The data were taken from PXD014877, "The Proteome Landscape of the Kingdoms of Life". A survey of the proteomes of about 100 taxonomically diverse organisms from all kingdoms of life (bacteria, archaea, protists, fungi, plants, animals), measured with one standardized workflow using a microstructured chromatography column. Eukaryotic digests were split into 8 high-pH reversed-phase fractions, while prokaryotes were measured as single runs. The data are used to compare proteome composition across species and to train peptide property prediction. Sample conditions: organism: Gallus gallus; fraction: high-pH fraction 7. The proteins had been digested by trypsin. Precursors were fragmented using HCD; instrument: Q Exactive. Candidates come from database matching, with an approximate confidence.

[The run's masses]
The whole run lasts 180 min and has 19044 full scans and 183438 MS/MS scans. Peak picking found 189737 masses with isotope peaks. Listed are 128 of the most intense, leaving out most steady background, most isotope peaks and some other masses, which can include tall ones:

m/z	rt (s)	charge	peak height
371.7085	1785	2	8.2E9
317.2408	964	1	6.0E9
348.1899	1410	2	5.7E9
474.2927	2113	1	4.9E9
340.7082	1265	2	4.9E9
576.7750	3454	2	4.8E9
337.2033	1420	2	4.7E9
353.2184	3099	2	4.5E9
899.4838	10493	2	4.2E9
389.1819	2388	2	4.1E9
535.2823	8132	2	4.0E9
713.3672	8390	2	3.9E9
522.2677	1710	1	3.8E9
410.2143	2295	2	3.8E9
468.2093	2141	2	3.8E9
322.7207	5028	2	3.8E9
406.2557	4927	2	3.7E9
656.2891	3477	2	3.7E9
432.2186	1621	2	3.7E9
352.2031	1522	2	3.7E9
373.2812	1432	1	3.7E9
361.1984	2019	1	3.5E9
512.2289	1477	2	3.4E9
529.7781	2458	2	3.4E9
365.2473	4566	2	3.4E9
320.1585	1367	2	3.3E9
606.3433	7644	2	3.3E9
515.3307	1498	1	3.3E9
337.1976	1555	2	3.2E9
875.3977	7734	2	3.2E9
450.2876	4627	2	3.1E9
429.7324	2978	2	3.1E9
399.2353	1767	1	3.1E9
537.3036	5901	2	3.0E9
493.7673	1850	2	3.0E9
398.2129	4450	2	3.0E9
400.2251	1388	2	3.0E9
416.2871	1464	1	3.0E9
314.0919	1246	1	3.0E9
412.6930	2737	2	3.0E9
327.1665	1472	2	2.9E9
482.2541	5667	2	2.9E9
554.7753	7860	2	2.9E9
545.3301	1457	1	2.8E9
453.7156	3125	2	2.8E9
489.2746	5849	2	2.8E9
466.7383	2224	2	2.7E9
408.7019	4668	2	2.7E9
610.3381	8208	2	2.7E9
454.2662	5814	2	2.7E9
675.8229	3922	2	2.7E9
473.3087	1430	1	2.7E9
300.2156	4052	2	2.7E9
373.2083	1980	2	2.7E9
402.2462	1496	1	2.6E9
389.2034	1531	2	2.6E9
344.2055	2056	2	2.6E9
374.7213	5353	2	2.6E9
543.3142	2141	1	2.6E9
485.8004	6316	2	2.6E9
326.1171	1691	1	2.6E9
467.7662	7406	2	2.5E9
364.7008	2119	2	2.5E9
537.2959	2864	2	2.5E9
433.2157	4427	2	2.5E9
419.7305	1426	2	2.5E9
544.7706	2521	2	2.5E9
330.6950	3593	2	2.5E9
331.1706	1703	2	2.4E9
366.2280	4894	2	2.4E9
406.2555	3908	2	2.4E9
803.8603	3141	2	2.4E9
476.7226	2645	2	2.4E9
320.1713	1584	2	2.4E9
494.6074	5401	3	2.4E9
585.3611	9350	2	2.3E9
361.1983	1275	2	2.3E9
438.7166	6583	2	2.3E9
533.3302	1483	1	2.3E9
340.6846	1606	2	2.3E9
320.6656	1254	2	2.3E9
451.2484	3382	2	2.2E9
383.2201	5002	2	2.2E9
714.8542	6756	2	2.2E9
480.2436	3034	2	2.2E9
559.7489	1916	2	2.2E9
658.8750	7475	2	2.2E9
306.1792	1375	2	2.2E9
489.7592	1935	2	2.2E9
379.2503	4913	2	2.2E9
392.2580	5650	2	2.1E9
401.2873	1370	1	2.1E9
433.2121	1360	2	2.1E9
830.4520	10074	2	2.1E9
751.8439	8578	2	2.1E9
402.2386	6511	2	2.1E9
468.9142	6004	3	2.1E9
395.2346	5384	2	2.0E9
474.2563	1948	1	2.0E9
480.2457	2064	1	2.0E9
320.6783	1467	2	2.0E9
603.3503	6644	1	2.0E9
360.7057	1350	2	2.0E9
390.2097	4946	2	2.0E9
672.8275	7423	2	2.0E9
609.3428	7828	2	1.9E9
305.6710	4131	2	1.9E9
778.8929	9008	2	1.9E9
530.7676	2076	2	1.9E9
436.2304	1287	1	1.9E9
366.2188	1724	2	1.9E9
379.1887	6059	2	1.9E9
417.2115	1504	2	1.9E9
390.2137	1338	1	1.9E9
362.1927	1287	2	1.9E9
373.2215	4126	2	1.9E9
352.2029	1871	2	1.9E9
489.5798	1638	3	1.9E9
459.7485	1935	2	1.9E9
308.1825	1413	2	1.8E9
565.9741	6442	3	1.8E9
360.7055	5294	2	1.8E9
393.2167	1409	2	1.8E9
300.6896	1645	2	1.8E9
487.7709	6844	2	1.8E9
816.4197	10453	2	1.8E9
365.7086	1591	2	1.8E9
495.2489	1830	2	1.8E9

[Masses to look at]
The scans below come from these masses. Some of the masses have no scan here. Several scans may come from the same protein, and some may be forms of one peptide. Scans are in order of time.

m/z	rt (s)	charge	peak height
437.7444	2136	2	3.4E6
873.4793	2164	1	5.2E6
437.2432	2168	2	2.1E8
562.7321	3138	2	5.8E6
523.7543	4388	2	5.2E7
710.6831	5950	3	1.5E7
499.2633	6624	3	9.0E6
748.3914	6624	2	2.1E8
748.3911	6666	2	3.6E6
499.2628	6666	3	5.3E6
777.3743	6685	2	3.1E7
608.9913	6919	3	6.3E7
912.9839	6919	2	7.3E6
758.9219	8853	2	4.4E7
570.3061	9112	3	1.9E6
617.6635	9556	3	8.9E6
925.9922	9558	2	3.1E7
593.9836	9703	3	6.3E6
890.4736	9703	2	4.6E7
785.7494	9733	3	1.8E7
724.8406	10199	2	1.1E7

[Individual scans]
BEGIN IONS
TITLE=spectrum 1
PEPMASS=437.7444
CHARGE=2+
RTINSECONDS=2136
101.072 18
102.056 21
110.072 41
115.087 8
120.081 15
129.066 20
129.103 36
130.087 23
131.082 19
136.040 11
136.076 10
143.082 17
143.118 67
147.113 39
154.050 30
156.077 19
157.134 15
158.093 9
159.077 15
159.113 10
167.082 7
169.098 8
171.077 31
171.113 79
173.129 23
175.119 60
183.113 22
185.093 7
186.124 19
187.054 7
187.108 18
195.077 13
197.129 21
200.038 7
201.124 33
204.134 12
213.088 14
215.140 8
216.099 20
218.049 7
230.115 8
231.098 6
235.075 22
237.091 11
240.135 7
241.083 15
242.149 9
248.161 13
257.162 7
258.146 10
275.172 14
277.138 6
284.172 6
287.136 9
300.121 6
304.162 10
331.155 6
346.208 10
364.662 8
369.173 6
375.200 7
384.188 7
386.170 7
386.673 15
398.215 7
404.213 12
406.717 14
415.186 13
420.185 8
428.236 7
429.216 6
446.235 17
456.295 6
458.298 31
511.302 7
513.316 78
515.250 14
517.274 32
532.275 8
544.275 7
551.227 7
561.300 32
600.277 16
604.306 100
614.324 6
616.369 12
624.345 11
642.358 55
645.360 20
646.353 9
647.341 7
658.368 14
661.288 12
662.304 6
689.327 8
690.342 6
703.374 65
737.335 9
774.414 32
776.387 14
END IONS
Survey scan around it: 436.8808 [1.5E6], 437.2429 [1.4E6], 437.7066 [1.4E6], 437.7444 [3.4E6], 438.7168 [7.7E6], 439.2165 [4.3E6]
Assignments:
y1 +R: 175.119
y2 +E: 304.162
y3 +A: 375.200
y4 +A: 446.235
y5 +A: 517.274
y6 +S: 604.306
y7 +V: 703.374
y8 +A: 774.414
b2 +VA: 171.113
y1-NH3: 158.093
y2-NH3: 287.136
a2: 143.118
prec-H2O 2+: 428.236
int(SAA): 230.115
int(AVS-H2O): 240.135
int(AVS): 258.146
immonium E: 102.056
Possible peptides:
1. VAVSAAAER picked at isotope +1	99%
Protein: Cytochrome b-c1 complex subunit 2, mitochondrial (UQCRC2, A0A8V0YZL1)

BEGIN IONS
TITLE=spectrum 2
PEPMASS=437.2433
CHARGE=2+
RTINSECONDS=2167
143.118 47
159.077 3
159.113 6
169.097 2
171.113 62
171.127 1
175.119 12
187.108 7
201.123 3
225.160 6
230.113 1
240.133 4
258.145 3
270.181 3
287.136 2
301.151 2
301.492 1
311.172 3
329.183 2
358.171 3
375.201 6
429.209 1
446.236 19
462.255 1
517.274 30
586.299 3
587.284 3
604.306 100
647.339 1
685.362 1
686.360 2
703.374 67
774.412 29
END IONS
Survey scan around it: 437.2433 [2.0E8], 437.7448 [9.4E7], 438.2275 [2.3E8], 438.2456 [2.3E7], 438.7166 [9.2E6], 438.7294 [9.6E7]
Assignments:
y1 +R: 175.119
y3 +AE: 375.201
y4 +A: 446.236
y5 +A: 517.274
y6 +S: 604.306
y7 +V: 703.374
y8 +A: 774.412
b2 +VA: 171.113
b3 +V: 270.181
y2-NH3: 287.136
y3-NH3: 358.171
y4-NH3: 429.209
y6-H2O: 586.299
y6-NH3: 587.284
y7-H2O: 685.362
a2: 143.118
int(SA): 159.077
int(VS-CO): 159.113
int(VS-H2O): 169.097
int(VS): 187.108
int(SAA): 230.113
int(AVS-H2O): 240.133
int(AVS): 258.145
int(SAAA): 301.151
int(AVSA): 329.183
Possible peptides:
1. VAVSAAAER	99%
Protein: Cytochrome b-c1 complex subunit 2, mitochondrial (UQCRC2, A0A8V0YZL1)

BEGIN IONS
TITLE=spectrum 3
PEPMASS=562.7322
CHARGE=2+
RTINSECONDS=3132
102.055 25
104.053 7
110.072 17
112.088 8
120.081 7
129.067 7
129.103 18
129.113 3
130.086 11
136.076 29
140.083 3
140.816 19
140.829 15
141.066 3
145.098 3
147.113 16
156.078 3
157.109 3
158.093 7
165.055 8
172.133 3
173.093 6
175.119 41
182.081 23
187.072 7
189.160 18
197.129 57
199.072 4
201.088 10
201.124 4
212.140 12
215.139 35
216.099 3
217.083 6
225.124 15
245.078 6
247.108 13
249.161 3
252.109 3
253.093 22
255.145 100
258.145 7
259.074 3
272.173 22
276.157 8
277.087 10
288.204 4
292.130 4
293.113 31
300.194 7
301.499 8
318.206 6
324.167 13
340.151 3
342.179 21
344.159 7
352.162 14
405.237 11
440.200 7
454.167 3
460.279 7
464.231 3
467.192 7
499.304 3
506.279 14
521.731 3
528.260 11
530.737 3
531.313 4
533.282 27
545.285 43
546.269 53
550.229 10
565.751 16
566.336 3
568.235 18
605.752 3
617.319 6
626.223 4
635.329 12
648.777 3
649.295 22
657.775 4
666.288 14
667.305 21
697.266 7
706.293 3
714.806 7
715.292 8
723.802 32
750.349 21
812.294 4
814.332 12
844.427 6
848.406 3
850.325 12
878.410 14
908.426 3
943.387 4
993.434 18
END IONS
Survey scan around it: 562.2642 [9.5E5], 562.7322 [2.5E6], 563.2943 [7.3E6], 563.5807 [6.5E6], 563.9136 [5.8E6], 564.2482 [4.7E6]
Assignments:
y1 +Y: 182.081
b2 +DH: 253.093
b3 +V: 352.162
b4 +D: 467.192
b5 +T: 568.235
b6 +V: 667.305
b8 +M[Oxidation]E: 943.387
y2-H2O: 293.113
b5-H2O: 550.229
b6-H2O: 649.295
a3: 324.167
immonium E: 102.055
immonium M: 104.053
immonium H: 110.072
immonium Y: 136.076
Possible peptides:
1. DHVDTVM[Oxidation]EY	99%
Protein: Cytochrome b-c1 complex subunit 2, mitochondrial (UQCRC2, A0A8V0YZL1)

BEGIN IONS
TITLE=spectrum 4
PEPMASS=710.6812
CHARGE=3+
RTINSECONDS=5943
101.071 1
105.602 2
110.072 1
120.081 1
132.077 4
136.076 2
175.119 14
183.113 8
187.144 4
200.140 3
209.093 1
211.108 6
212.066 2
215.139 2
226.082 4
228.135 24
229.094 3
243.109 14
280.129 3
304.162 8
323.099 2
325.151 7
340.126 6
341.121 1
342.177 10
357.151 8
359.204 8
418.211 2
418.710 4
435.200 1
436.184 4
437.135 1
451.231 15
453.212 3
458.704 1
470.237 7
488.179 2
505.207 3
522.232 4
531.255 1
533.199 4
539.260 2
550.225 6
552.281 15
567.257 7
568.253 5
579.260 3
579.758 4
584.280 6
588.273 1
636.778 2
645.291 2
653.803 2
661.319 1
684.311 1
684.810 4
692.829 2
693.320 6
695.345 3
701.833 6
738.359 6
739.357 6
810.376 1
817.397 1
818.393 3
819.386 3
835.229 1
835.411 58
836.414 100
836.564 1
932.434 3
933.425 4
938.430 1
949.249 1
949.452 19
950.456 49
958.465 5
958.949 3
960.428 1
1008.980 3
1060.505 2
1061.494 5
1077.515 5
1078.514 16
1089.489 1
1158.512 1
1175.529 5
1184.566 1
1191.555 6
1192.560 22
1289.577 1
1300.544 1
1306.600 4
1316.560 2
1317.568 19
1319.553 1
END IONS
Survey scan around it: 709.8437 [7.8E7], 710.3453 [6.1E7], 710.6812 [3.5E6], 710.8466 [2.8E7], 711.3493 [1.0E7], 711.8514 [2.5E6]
Assignments:
y1 +R: 175.119
y6: 695.345
y7 +N[Deamidated]: 810.376
y8 +Q: 938.430
y10 +FV: 1184.566
y11 2+ +H: 661.319
y16 2+: 958.465
y17 2+ +T: 1008.980
b2 +IT: 215.139
y10-NH3 2+: 584.280
y16-H2O 2+: 949.452
a2: 187.144
immonium Q: 101.071
immonium H: 110.072
immonium F: 120.081
Possible peptides:
1. ITSEQLHHFVQN[Deamidated]NFTSAR	50%
Protein: Cytochrome b-c1 complex subunit 2, mitochondrial (UQCRC2, A0A8V0YZL1), if the peptide is right

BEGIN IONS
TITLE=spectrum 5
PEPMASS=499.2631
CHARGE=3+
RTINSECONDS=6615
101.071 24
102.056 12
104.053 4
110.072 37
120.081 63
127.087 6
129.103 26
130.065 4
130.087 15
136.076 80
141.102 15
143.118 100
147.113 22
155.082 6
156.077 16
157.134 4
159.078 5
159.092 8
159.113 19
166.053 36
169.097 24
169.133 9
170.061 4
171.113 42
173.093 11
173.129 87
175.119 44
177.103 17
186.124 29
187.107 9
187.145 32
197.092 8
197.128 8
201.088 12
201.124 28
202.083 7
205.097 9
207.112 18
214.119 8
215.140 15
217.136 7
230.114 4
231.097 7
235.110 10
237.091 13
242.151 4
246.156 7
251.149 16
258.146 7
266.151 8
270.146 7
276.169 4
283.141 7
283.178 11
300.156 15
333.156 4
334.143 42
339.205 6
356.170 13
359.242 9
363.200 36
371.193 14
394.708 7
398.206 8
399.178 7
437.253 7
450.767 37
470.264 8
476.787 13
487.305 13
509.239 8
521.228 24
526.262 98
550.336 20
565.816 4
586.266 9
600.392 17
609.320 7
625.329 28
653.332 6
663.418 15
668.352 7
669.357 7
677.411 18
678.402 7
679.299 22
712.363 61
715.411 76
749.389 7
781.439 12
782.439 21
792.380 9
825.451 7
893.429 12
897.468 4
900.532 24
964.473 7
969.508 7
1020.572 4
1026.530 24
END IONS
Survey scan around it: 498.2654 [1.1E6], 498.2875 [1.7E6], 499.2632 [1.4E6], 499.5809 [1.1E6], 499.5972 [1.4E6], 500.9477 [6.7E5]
Assignments:
y1 +R: 175.119
y2 +T: 276.169
y3 +S: 363.200
y4 +Y: 526.262
y5 +V: 625.329
y6 +S: 712.363
y7 +L: 825.451
y9 +GS: 969.508
y10 +G: 1026.530
b2 +GI: 171.113
b3 +E: 300.156
b4 +A: 371.193
b5 +V: 470.264
y4-NH3: 509.239
b8-H2O: 653.332
a2: 143.118
int(GGS): 202.083
int(VGG): 214.119
int(GSL): 258.146
immonium E: 102.056
immonium Y: 136.076
Possible peptides:
1. GIEAVGGSLSVYSTR	99%
Protein: Cytochrome b-c1 complex subunit 2, mitochondrial (UQCRC2, A0A8V0YZL1)

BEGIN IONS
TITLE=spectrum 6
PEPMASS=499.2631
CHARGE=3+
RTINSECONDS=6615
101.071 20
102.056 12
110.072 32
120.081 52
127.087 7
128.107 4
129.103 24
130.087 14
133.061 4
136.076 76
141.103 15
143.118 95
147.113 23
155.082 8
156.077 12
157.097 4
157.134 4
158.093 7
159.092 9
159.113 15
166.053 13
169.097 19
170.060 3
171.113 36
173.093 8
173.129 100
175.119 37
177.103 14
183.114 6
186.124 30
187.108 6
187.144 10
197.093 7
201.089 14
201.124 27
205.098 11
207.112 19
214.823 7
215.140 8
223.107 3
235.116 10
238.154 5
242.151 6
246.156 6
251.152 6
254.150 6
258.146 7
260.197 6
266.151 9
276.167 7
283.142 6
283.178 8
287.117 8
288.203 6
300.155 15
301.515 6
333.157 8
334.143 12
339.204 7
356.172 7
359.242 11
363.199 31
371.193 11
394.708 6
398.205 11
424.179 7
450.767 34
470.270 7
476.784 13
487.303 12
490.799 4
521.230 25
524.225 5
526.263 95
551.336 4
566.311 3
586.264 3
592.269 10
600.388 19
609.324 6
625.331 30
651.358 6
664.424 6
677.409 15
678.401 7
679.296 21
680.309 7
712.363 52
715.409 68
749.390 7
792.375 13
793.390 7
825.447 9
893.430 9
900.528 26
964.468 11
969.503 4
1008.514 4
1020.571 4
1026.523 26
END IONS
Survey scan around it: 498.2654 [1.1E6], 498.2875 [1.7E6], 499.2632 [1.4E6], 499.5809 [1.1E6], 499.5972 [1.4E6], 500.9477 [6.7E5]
The same precursor as scan 5 and at about the same time. Recurring here: that scan's y2, y3, y4, y5, y6, y7, y9 and y10.
Assignments:
y1 +R: 175.119
y2 +T: 276.167
y3 +S: 363.199
y4 +Y: 526.263
y5 +V: 625.331
y6 +S: 712.363
y7 +L: 825.447
y9 +GS: 969.503
y10 +G: 1026.523
b2 +GI: 171.113
b3 +E: 300.155
b4 +A: 371.193
y1-NH3: 158.093
y10-H2O: 1008.514
a2: 143.118
int(GSL): 258.146
immonium E: 102.056
immonium Y: 136.076
Possible peptides:
1. GIEAVGGSLSVYSTR	99%
Protein: Cytochrome b-c1 complex subunit 2, mitochondrial (UQCRC2, A0A8V0YZL1)

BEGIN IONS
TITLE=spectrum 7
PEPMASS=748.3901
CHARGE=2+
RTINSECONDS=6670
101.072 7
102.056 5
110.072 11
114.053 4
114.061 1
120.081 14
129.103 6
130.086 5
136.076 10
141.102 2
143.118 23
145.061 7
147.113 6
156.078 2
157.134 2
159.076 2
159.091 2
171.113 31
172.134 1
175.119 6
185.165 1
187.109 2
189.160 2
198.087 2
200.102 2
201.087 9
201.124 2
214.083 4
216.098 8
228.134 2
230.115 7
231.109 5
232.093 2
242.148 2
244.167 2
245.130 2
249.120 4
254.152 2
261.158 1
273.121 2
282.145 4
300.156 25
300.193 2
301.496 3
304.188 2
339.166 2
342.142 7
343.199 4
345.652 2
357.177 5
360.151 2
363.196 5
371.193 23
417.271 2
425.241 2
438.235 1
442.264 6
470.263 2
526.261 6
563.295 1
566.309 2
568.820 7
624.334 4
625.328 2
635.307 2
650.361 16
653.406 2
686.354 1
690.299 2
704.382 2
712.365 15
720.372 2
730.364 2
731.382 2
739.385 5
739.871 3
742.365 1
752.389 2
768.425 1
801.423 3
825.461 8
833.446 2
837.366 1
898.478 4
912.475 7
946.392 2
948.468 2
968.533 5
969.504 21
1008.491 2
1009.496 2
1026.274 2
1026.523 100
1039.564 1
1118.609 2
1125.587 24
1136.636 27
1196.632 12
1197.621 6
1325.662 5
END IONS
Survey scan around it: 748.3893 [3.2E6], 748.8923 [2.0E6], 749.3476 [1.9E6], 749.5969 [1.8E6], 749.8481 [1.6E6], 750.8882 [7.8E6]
Same neutral mass as scan 5, in a different charge state. Recurring here: scan 5's y1, y3, y4, y5, y6, y7, y9 and y10.
Assignments:
y1 +R: 175.119
y3 +ST: 363.196
y4 +Y: 526.261
y5 +V: 625.328
y6 +S: 712.365
y7 +L: 825.461
y8 +S: 912.475
y9 +G: 969.504
y10 +G: 1026.523
y11 +V: 1125.587
y11 2+: 563.295
y12 +A: 1196.632
y13 +E: 1325.662
b2 +GI: 171.113
b3 +E: 300.156
b4 +A: 371.193
b5 +V: 470.263
y10-NH3: 1009.496
b3-H2O: 282.145
a2: 143.118
a4: 343.199
a5: 442.264
prec-H2O 2+: 739.385
prec-NH3 2+: 739.871
int(GS): 145.061
int(SV): 187.109
int(EA): 201.087
int(SL): 201.124
int(AVG): 228.134
int(LSV): 300.193
int(EAVG): 357.177
immonium E: 102.056
immonium Y: 136.076
Possible peptides:
1. GIEAVGGSLSVYSTR	99%
Protein: Cytochrome b-c1 complex subunit 2, mitochondrial (UQCRC2, A0A8V0YZL1)

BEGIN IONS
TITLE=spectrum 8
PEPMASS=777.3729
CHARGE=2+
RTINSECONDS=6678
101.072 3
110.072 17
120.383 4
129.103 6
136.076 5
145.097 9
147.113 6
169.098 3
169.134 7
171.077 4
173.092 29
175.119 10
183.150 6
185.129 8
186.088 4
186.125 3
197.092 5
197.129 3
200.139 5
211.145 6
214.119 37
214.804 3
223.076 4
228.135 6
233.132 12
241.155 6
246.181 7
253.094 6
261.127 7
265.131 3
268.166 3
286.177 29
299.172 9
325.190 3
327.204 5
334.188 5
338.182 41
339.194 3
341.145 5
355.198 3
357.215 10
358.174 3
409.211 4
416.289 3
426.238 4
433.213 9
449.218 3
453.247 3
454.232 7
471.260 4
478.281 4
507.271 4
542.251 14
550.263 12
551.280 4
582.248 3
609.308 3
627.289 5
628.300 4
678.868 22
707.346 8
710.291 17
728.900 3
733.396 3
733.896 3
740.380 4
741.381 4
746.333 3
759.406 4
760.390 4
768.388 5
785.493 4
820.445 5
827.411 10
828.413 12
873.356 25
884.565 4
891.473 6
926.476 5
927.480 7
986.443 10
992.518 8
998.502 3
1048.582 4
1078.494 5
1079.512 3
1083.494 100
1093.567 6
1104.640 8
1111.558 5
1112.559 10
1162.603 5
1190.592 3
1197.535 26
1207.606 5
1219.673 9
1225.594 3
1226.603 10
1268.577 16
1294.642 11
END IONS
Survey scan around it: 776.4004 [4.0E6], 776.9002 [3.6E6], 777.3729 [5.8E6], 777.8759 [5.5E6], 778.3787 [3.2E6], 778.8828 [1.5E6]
Assignments:
y1 +R: 175.119
y2 +Y: 338.182
y4 +PD: 550.263
y5 +C[Carbamidomethyl]: 710.291
y6 +Y: 873.356
y7 +L: 986.443
y8 +P: 1083.494
y8 2+: 542.251
y9 +N: 1197.535
y10 +A: 1268.577
b2 +TA: 173.092
b3 +L: 286.177
b4 +A: 357.215
b5 +N: 471.260
b3-H2O: 268.166
b5-H2O: 453.247
b5-NH3: 454.232
b6-NH3: 551.280
a2: 145.097
int(PL-CO): 183.150
int(AL): 185.129
int(AN): 186.088
int(PL): 211.145
int(LAN): 299.172
int(NPL): 325.190
immonium Y: 136.076
Possible peptides:
1. TALANPLYC[Carbamidomethyl]PDYR	99%
Protein: Cytochrome b-c1 complex subunit 2, mitochondrial (UQCRC2, A0A8V0YZL1)

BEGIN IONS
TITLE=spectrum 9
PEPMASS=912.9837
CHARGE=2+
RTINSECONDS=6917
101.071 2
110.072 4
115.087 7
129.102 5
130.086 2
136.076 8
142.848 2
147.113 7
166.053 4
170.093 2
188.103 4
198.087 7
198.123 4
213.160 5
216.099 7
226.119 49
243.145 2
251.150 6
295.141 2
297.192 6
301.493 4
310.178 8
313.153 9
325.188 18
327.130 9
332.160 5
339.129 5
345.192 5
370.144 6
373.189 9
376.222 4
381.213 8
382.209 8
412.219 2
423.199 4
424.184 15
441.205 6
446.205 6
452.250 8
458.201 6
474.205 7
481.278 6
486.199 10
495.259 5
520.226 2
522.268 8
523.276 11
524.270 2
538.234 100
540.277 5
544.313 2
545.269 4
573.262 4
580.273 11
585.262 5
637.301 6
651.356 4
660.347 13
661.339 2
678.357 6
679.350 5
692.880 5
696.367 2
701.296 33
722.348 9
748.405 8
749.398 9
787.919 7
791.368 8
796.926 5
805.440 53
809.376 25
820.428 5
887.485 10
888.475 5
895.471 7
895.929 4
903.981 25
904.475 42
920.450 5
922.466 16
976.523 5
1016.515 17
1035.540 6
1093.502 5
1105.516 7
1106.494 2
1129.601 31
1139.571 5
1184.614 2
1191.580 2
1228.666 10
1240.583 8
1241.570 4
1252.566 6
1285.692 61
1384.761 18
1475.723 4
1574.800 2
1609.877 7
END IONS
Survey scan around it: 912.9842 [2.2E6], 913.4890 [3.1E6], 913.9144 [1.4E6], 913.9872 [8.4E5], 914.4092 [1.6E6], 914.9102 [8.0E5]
Assignments:
y1 +K: 147.113
y2 +Y: 310.178
y3 +A: 381.213
y4 +A: 452.250
y6 +HA: 660.347
y8 +NL: 887.485
y9 +E: 1016.515
y10 +L: 1129.601
y11 +V: 1228.666
y12 +G: 1285.692
y13 +V: 1384.761
y13 2+: 692.880
y15 +PQ: 1609.877
y15 2+: 805.440
b2 +QS: 216.099
b3 +P: 313.153
b4 +Q: 441.205
b5 +V: 540.277
b7 +GV: 696.367
y1-H2O: 129.102
y1-NH3: 130.086
y14-NH3 2+: 748.405
y15-NH3 2+: 796.926
b2-H2O: 198.087
b3-H2O: 295.141
b4-H2O: 423.199
b4-NH3: 424.184
b5-H2O: 522.268
b6-NH3: 580.273
b7-H2O: 678.357
b7-NH3: 679.350
b15-H2O 2+: 749.398
a1: 101.071
a2: 188.103
prec-H2O 2+: 903.981
prec-NH3 2+: 904.475
int(PQ-CO): 198.123
int(VL): 213.160
int(PQ): 226.119
int(LH): 251.150
int(PQV): 325.188
int(PQVG): 382.209
int(SPQV): 412.219
int(PQVGV): 481.278
immonium H: 110.072
immonium Y: 136.076
Possible peptides:
1. QSPQVGVLENLHAAAYK	99%
Protein: Cytochrome b-c1 complex subunit 2, mitochondrial (UQCRC2, A0A8V0YZL1)

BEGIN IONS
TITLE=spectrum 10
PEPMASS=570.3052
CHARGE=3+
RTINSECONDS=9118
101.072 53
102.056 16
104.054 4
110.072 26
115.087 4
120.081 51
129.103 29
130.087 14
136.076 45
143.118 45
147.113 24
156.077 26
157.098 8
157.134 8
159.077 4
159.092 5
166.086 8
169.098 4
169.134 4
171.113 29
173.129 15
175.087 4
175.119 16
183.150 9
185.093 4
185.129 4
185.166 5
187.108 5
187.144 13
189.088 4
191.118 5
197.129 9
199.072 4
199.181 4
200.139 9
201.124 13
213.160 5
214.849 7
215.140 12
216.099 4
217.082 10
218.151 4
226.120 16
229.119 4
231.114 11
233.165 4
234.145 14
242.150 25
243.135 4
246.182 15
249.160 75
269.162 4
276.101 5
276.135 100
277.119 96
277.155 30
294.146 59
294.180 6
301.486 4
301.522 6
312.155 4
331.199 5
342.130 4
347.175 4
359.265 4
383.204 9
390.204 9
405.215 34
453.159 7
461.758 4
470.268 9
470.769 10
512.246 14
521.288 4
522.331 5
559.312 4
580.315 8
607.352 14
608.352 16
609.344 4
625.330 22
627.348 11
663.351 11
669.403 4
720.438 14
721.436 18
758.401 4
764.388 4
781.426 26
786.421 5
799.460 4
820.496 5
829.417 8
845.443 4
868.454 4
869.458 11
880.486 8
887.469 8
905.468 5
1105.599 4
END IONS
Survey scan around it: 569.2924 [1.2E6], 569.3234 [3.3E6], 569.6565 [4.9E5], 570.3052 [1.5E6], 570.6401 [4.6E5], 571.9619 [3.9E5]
Assignments:
y1 +H: 156.077
y2 +L: 269.162
y3 +N: 383.204
y4 +E: 512.246
y5 +L: 625.330
y7 +GV: 781.426
y8 +V: 880.486
y10 +PQ: 1105.599
b2 +AV: 171.113
b3 +A: 242.150
b8: 829.417
y7-NH3: 764.388
a2: 143.118
immonium Q: 101.072
immonium E: 102.056
immonium H: 110.072
immonium F: 120.081
Possible peptides:
1. AVAFQSPQVGVLENLH	99%
Protein: Cytochrome b-c1 complex subunit 2, mitochondrial (UQCRC2, A0A8V0YZL1)

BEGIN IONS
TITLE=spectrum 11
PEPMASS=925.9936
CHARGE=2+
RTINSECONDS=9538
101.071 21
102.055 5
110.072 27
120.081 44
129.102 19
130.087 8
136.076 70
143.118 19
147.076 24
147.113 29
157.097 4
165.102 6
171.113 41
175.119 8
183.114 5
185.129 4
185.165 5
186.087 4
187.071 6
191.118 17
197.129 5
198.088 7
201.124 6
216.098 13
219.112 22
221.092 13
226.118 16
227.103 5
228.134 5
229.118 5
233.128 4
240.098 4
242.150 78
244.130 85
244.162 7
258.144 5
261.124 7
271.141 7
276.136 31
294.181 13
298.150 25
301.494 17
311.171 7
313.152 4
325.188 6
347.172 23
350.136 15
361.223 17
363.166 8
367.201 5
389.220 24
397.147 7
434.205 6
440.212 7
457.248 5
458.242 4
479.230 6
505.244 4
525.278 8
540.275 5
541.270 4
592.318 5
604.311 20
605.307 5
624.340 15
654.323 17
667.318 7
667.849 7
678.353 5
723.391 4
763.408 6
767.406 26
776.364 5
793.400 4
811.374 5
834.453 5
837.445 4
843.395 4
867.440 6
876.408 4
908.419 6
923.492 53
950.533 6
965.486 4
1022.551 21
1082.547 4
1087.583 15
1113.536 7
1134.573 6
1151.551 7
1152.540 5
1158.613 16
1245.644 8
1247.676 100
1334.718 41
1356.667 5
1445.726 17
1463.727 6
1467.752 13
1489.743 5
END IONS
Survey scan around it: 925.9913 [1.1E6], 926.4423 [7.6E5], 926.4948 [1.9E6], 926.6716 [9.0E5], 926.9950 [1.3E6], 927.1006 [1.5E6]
Against scan 10, this peptide measures about 142.08 Da heavier. Shared peaks include scan 10's b2 and b3. Moved by the same mass: that scan's y1 to 298.150 (y3 here), y3 to 525.278 (y5 here), y4 to 654.323 (y6 here), y5 to 767.406 (y7 here), y7 to 923.492 (y9 here).
Assignments:
y3 +HAA: 298.150
y5 +NL: 525.278
y6 +E: 654.323
y7 +L: 767.406
y9 +GV: 923.492
y10 +V: 1022.551
y12 +PQ: 1247.676
y12 2+: 624.340
y13 +S: 1334.718
y13 2+: 667.849
b2 +AV: 171.113
b3 +A: 242.150
b4 +F: 389.220
b6 +QS: 604.311
y14-NH3: 1445.726
b16-NH3 2+: 837.445
a2: 143.118
a4: 361.223
int(VG-CO): 129.102
int(VG): 157.097
int(AF-CO): 191.118
int(QS-H2O): 198.088
int(QS): 216.098
int(AF): 219.112
int(PQ): 226.118
int(QV): 228.134
int(FQ): 276.136
int(QSP): 313.152
int(PQV): 325.188
int(AFQ): 347.172
int(FQS): 363.166
int(AFQS): 434.205
immonium Q: 101.071
immonium E: 102.055
immonium H: 110.072
immonium F: 120.081
Possible peptides:
1. AVAFQSPQVGVLENLHAA	99%
Protein: Cytochrome b-c1 complex subunit 2, mitochondrial (UQCRC2, A0A8V0YZL1)

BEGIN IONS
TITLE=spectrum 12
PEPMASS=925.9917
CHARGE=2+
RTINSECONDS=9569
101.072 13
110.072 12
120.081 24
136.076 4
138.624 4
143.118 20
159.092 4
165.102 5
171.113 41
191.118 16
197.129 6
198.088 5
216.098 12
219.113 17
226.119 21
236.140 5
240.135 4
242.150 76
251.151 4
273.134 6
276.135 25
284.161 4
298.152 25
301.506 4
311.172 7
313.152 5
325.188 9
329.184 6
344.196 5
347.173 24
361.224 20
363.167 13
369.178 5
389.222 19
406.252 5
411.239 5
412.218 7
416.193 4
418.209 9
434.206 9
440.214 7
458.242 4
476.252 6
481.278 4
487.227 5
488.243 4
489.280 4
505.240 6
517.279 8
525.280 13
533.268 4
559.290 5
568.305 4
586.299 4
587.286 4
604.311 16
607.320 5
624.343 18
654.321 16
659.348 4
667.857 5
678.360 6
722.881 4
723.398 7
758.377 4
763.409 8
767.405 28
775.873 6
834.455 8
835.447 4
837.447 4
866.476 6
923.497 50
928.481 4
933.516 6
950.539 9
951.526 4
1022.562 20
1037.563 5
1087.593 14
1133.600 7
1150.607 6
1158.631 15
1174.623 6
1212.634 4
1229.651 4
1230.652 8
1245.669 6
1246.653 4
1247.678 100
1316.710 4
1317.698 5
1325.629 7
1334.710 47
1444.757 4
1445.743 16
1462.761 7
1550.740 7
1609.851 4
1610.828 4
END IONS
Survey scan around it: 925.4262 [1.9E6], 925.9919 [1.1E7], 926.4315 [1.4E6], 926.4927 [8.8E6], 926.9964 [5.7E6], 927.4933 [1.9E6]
Same precursor as scan 11. Shared peaks include that scan's y6, y7, y9, y10, y12, y12 2+, y13 and y13 2+.
Assignments:
y3 +HAA: 298.152
y4 +L: 411.239
y5 +N: 525.280
y6 +E: 654.321
y7 +L: 767.405
y8 +V: 866.476
y9 +G: 923.497
y10 +V: 1022.562
y12 +PQ: 1247.678
y12 2+: 624.343
y13 +S: 1334.710
y13 2+: 667.857
y14 +Q: 1462.761
y15 +F: 1609.851
b2 +AV: 171.113
b3 +A: 242.150
b4 +F: 389.222
b5 +Q: 517.279
b6 +S: 604.311
y11-NH3: 1133.600
y12-NH3: 1230.652
y13-H2O: 1316.710
y13-NH3 2+: 659.348
y14-H2O: 1444.757
y14-NH3: 1445.743
y14-H2O 2+: 722.881
b6-H2O: 586.299
b6-NH3: 587.286
a2: 143.118
a4: 361.224
a5: 489.280
int(AF-CO): 191.118
int(QS-H2O): 198.088
int(QS): 216.098
int(AF): 219.113
int(PQ): 226.119
int(LH): 251.151
int(FQ): 276.135
int(QSP): 313.152
int(PQV): 325.188
int(AFQ): 347.173
int(FQS): 363.167
int(SPQV): 412.218
int(AFQS): 434.206
int(PQVGV): 481.278
immonium Q: 101.072
immonium H: 110.072
immonium F: 120.081
Possible peptides:
1. AVAFQSPQVGVLENLHAA	99%
Protein: Cytochrome b-c1 complex subunit 2, mitochondrial (UQCRC2, A0A8V0YZL1)

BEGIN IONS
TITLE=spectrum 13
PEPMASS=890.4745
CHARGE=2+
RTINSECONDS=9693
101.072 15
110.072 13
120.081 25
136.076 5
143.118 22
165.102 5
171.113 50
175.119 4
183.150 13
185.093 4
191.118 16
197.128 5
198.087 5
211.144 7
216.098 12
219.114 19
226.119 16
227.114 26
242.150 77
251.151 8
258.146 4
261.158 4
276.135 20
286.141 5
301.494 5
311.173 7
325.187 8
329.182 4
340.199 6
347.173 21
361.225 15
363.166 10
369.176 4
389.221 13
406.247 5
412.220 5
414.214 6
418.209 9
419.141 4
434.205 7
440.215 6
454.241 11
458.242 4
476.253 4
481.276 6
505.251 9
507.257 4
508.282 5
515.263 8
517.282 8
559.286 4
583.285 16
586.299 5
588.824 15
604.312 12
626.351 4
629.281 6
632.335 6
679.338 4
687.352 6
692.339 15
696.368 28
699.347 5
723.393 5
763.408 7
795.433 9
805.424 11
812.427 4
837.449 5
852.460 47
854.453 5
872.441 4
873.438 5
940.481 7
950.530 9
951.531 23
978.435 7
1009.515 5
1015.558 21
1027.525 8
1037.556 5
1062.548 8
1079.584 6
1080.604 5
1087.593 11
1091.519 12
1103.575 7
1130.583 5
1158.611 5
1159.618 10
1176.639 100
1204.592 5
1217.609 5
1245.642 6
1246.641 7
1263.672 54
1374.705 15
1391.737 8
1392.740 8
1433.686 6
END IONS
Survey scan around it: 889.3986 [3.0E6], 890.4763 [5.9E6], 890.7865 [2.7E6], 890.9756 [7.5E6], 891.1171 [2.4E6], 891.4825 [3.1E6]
Against scan 12, this peptide measures about 71.03 Da lighter. The peaks in common include scan 12's b2, b3, b4, b5 and b6. Shifted by that mass: scan 12's y3 to 227.114 (y2 here), y4 to 340.199 (y3 here), y5 to 454.241 (y4 here), y6 to 583.285 (y5 here), y7 to 696.368 (y6 here).
Assignments:
y2 +HA: 227.114
y3 +L: 340.199
y4 +N: 454.241
y5 +E: 583.285
y6 +L: 696.368
y7 +V: 795.433
y8 +G: 852.460
y9 +V: 951.531
y10 +Q: 1079.584
y11 +P: 1176.639
y11 2+: 588.824
y12 +S: 1263.672
y12 2+: 632.335
y13 +Q: 1391.737
y15 2+ +AF: 805.424
b2 +AV: 171.113
b3 +A: 242.150
b4 +F: 389.221
b5 +Q: 517.282
b6 +S: 604.312
y6-NH3: 679.338
y10-NH3: 1062.548
y11-NH3: 1159.618
y12-NH3: 1246.641
y13-NH3: 1374.705
b6-H2O: 586.299
a2: 143.118
a4: 361.225
int(SP): 185.093
int(AF-CO): 191.118
int(QS-H2O): 198.087
int(QS): 216.098
int(AF): 219.114
int(PQ): 226.119
int(LH): 251.151
int(FQ): 276.135
int(PQV): 325.187
int(AFQ): 347.173
int(FQS): 363.166
int(SPQV): 412.220
int(AFQS): 434.205
int(PQVGV): 481.276
immonium Q: 101.072
immonium H: 110.072
immonium F: 120.081
y13 M+1: 1392.740
Possible peptides:
1. AVAFQSPQVGVLENLHA	99%
Protein: Cytochrome b-c1 complex subunit 2, mitochondrial (UQCRC2, A0A8V0YZL1)

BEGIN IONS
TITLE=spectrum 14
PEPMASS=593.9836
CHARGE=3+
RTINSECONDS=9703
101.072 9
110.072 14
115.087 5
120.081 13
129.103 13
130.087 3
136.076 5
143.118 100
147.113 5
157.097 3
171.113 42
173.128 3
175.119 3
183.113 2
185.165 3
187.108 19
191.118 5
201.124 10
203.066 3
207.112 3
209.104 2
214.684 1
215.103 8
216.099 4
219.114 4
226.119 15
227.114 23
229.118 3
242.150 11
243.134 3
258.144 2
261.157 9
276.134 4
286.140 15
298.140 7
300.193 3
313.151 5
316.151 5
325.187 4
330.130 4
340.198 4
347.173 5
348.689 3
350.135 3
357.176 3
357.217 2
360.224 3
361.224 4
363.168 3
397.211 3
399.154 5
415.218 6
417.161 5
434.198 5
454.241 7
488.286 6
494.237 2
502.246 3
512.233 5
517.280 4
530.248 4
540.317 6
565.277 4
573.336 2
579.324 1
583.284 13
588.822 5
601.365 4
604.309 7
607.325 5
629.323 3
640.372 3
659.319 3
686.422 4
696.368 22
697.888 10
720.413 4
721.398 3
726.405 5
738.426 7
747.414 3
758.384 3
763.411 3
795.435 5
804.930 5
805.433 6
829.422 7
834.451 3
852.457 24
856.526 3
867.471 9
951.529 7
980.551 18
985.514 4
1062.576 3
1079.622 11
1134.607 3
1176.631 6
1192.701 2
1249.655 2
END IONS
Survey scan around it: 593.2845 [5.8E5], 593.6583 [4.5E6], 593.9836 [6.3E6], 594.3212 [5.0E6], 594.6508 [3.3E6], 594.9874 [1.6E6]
Same neutral mass as scan 13, in a different charge state and at about the same time. Recurring here: that scan's y4, y5, y6, y7, y8, y9, y11 and y11 2+.
Assignments:
y2 +HA: 227.114
y3 +L: 340.198
y4 +N: 454.241
y5 +E: 583.284
y6 +L: 696.368
y6 2+: 348.689
y7 +V: 795.435
y8 +G: 852.457
y9 +V: 951.529
y11 +PQ: 1176.631
y11 2+: 588.822
b2 +AV: 171.113
b3 +A: 242.150
b5 +FQ: 517.280
b6 +S: 604.309
b8 +PQ: 829.422
b10 +VG: 985.514
y2-H2O: 209.104
y4-NH3 2+: 219.114
y5-H2O: 565.277
y8-H2O: 834.451
a2: 143.118
int(VG-CO): 129.103
int(VG): 157.097
int(QS): 216.099
int(PQ): 226.119
int(LE): 243.134
int(FQ): 276.134
int(QSP): 313.151
int(PQV): 325.187
int(AFQ): 347.173
int(LEN): 357.176
int(FQS): 363.168
int(ENLH): 494.237
immonium Q: 101.072
immonium H: 110.072
immonium F: 120.081
Possible peptides:
1. AVAFQSPQVGVLENLHA	99%
Protein: Cytochrome b-c1 complex subunit 2, mitochondrial (UQCRC2, A0A8V0YZL1)

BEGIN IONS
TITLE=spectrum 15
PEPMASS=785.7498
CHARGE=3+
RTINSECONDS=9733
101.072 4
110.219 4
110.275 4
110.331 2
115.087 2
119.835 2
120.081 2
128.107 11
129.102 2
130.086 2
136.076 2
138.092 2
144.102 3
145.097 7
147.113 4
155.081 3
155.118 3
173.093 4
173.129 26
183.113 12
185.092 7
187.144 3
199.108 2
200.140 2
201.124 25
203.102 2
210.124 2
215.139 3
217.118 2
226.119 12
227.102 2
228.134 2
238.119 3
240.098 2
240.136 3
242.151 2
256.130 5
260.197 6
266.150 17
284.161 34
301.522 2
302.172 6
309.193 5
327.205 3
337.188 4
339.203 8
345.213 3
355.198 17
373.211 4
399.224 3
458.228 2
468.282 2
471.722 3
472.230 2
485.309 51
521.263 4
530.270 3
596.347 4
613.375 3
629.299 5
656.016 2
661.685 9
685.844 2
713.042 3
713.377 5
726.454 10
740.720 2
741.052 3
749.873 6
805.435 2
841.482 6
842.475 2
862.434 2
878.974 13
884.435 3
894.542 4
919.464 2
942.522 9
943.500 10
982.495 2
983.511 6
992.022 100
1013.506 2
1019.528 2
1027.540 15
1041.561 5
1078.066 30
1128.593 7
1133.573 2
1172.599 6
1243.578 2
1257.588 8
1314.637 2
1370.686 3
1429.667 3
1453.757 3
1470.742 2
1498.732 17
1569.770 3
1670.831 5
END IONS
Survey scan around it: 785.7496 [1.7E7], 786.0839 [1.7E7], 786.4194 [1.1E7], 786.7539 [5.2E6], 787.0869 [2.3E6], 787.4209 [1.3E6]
Assignments:
y1 +K: 147.113
y2 +L: 260.197
y4 +PQ: 485.309
y5 +Q: 613.375
y6 +L: 726.454
y7 +D: 841.482
y8 +T: 942.522
y12: 1453.757
y13 2+ +R: 805.435
y14 2+ +F: 878.974
y15 2+ +E: 943.500
y16 2+ +P: 992.022
y17 2+ +A: 1027.540
y18 2+ +T: 1078.066
y19 2+ +T: 1128.593
b2 +VT: 201.124
b3 +T: 302.172
b4 +A: 373.211
b11: 1314.637
y1-H2O: 129.102
y1-NH3: 130.086
y4-NH3: 468.282
y5-NH3: 596.347
y16-NH3 2+: 983.511
b2-H2O: 183.113
b3-H2O: 284.161
b4-H2O: 355.198
b9-NH3: 982.495
a2: 173.129
a4: 345.213
int(TA-CO): 145.097
int(TA-H2O): 155.081
int(TA): 173.093
int(TT-H2O): 185.092
int(PE-CO): 199.108
int(TT): 203.102
int(QP): 226.119
int(PE): 227.102
int(LQ): 242.151
int(LQP): 339.203
int(TDLQ): 458.228
int(PEFR): 530.270
immonium Q: 101.072
immonium F: 120.081
Possible peptides:
1. VTTAPEFRPWEVTDLQPQLK	99%
Protein: Cytochrome b-c1 complex subunit 2, mitochondrial (UQCRC2, A0A8V0YZL1)

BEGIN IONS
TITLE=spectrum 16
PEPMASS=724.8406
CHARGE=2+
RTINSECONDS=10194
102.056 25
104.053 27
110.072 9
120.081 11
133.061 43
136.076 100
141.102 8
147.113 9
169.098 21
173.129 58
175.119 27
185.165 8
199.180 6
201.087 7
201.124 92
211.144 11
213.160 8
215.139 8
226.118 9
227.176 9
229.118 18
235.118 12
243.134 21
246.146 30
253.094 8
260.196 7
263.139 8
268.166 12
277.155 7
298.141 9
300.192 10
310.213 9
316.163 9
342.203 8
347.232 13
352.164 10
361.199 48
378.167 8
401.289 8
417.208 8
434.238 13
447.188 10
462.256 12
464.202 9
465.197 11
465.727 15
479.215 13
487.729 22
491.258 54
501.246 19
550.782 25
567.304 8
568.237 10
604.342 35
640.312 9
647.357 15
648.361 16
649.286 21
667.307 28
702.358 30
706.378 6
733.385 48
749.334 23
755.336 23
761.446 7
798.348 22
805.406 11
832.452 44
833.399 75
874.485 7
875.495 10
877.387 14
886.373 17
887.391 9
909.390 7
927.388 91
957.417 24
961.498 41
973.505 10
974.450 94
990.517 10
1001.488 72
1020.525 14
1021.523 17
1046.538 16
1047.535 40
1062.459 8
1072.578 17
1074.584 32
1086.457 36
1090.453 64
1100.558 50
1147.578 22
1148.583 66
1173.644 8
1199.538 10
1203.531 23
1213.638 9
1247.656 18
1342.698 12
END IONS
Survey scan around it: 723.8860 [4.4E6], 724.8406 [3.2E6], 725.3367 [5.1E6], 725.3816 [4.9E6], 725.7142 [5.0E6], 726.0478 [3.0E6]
Compared with scan 3, the neutral mass is about 324.22 Da heavier. Recurring here: scan 3's b2, b3, b5 and b6.
Assignments:
y1 +N: 133.061
y2 +L: 246.146
b2 +DH: 253.094
b3 +V: 352.164
b5 +DT: 568.237
b6 +V: 667.307
b7 +M: 798.348
b8 +E: 927.388
b8 2+: 464.202
b9 +Y: 1090.453
b10 +L: 1203.531
y2-NH3: 229.118
y3-NH3: 342.203
a9: 1062.459
int(DTVM): 447.188
immonium E: 102.056
immonium M: 104.053
immonium H: 110.072
immonium Y: 136.076
Possible peptides:
1. DHVDTVMEYLLN	99%
Protein: Cytochrome b-c1 complex subunit 2, mitochondrial (UQCRC2, A0A8V0YZL1)

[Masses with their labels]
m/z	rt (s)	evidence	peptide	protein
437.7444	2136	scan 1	VAVSAAAER picked at isotope +1	UQCRC2
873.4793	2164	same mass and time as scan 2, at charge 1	VAVSAAAER	UQCRC2
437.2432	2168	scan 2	VAVSAAAER	UQCRC2
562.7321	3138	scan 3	DHVDTVM[Oxidation]EY	UQCRC2
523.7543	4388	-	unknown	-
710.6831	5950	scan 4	ITSEQLHHFVQN[Deamidated]NFTSAR (uncertain)	UQCRC2, if the peptide is right
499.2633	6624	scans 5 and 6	GIEAVGGSLSVYSTR	UQCRC2
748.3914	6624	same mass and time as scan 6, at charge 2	GIEAVGGSLSVYSTR	UQCRC2
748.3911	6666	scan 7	GIEAVGGSLSVYSTR	UQCRC2
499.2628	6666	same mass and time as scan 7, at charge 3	GIEAVGGSLSVYSTR	UQCRC2
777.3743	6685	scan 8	TALANPLYC[Carbamidomethyl]PDYR	UQCRC2
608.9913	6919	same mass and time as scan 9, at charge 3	QSPQVGVLENLHAAAYK	UQCRC2
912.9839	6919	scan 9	QSPQVGVLENLHAAAYK	UQCRC2
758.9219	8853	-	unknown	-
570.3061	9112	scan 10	AVAFQSPQVGVLENLH	UQCRC2
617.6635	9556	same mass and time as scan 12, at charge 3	AVAFQSPQVGVLENLHAA	UQCRC2
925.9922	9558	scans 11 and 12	AVAFQSPQVGVLENLHAA	UQCRC2
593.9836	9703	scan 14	AVAFQSPQVGVLENLHA	UQCRC2
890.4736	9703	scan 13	AVAFQSPQVGVLENLHA	UQCRC2
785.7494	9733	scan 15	VTTAPEFRPWEVTDLQPQLK	UQCRC2
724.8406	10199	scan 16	DHVDTVMEYLLN	UQCRC2

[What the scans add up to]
- Scans 1, 2, 3, 5, 6, 7, 8, 9, 10, 11, 12, 13, 14, 15 and 16: 10 peptides of Cytochrome b-c1 complex subunit 2, mitochondrial (UQCRC2, A0A8V0YZL1). These scans cover residues 57-65, 139-153, 165-196 and 200-233 of its 490 residues. Scan 4 may belong here too.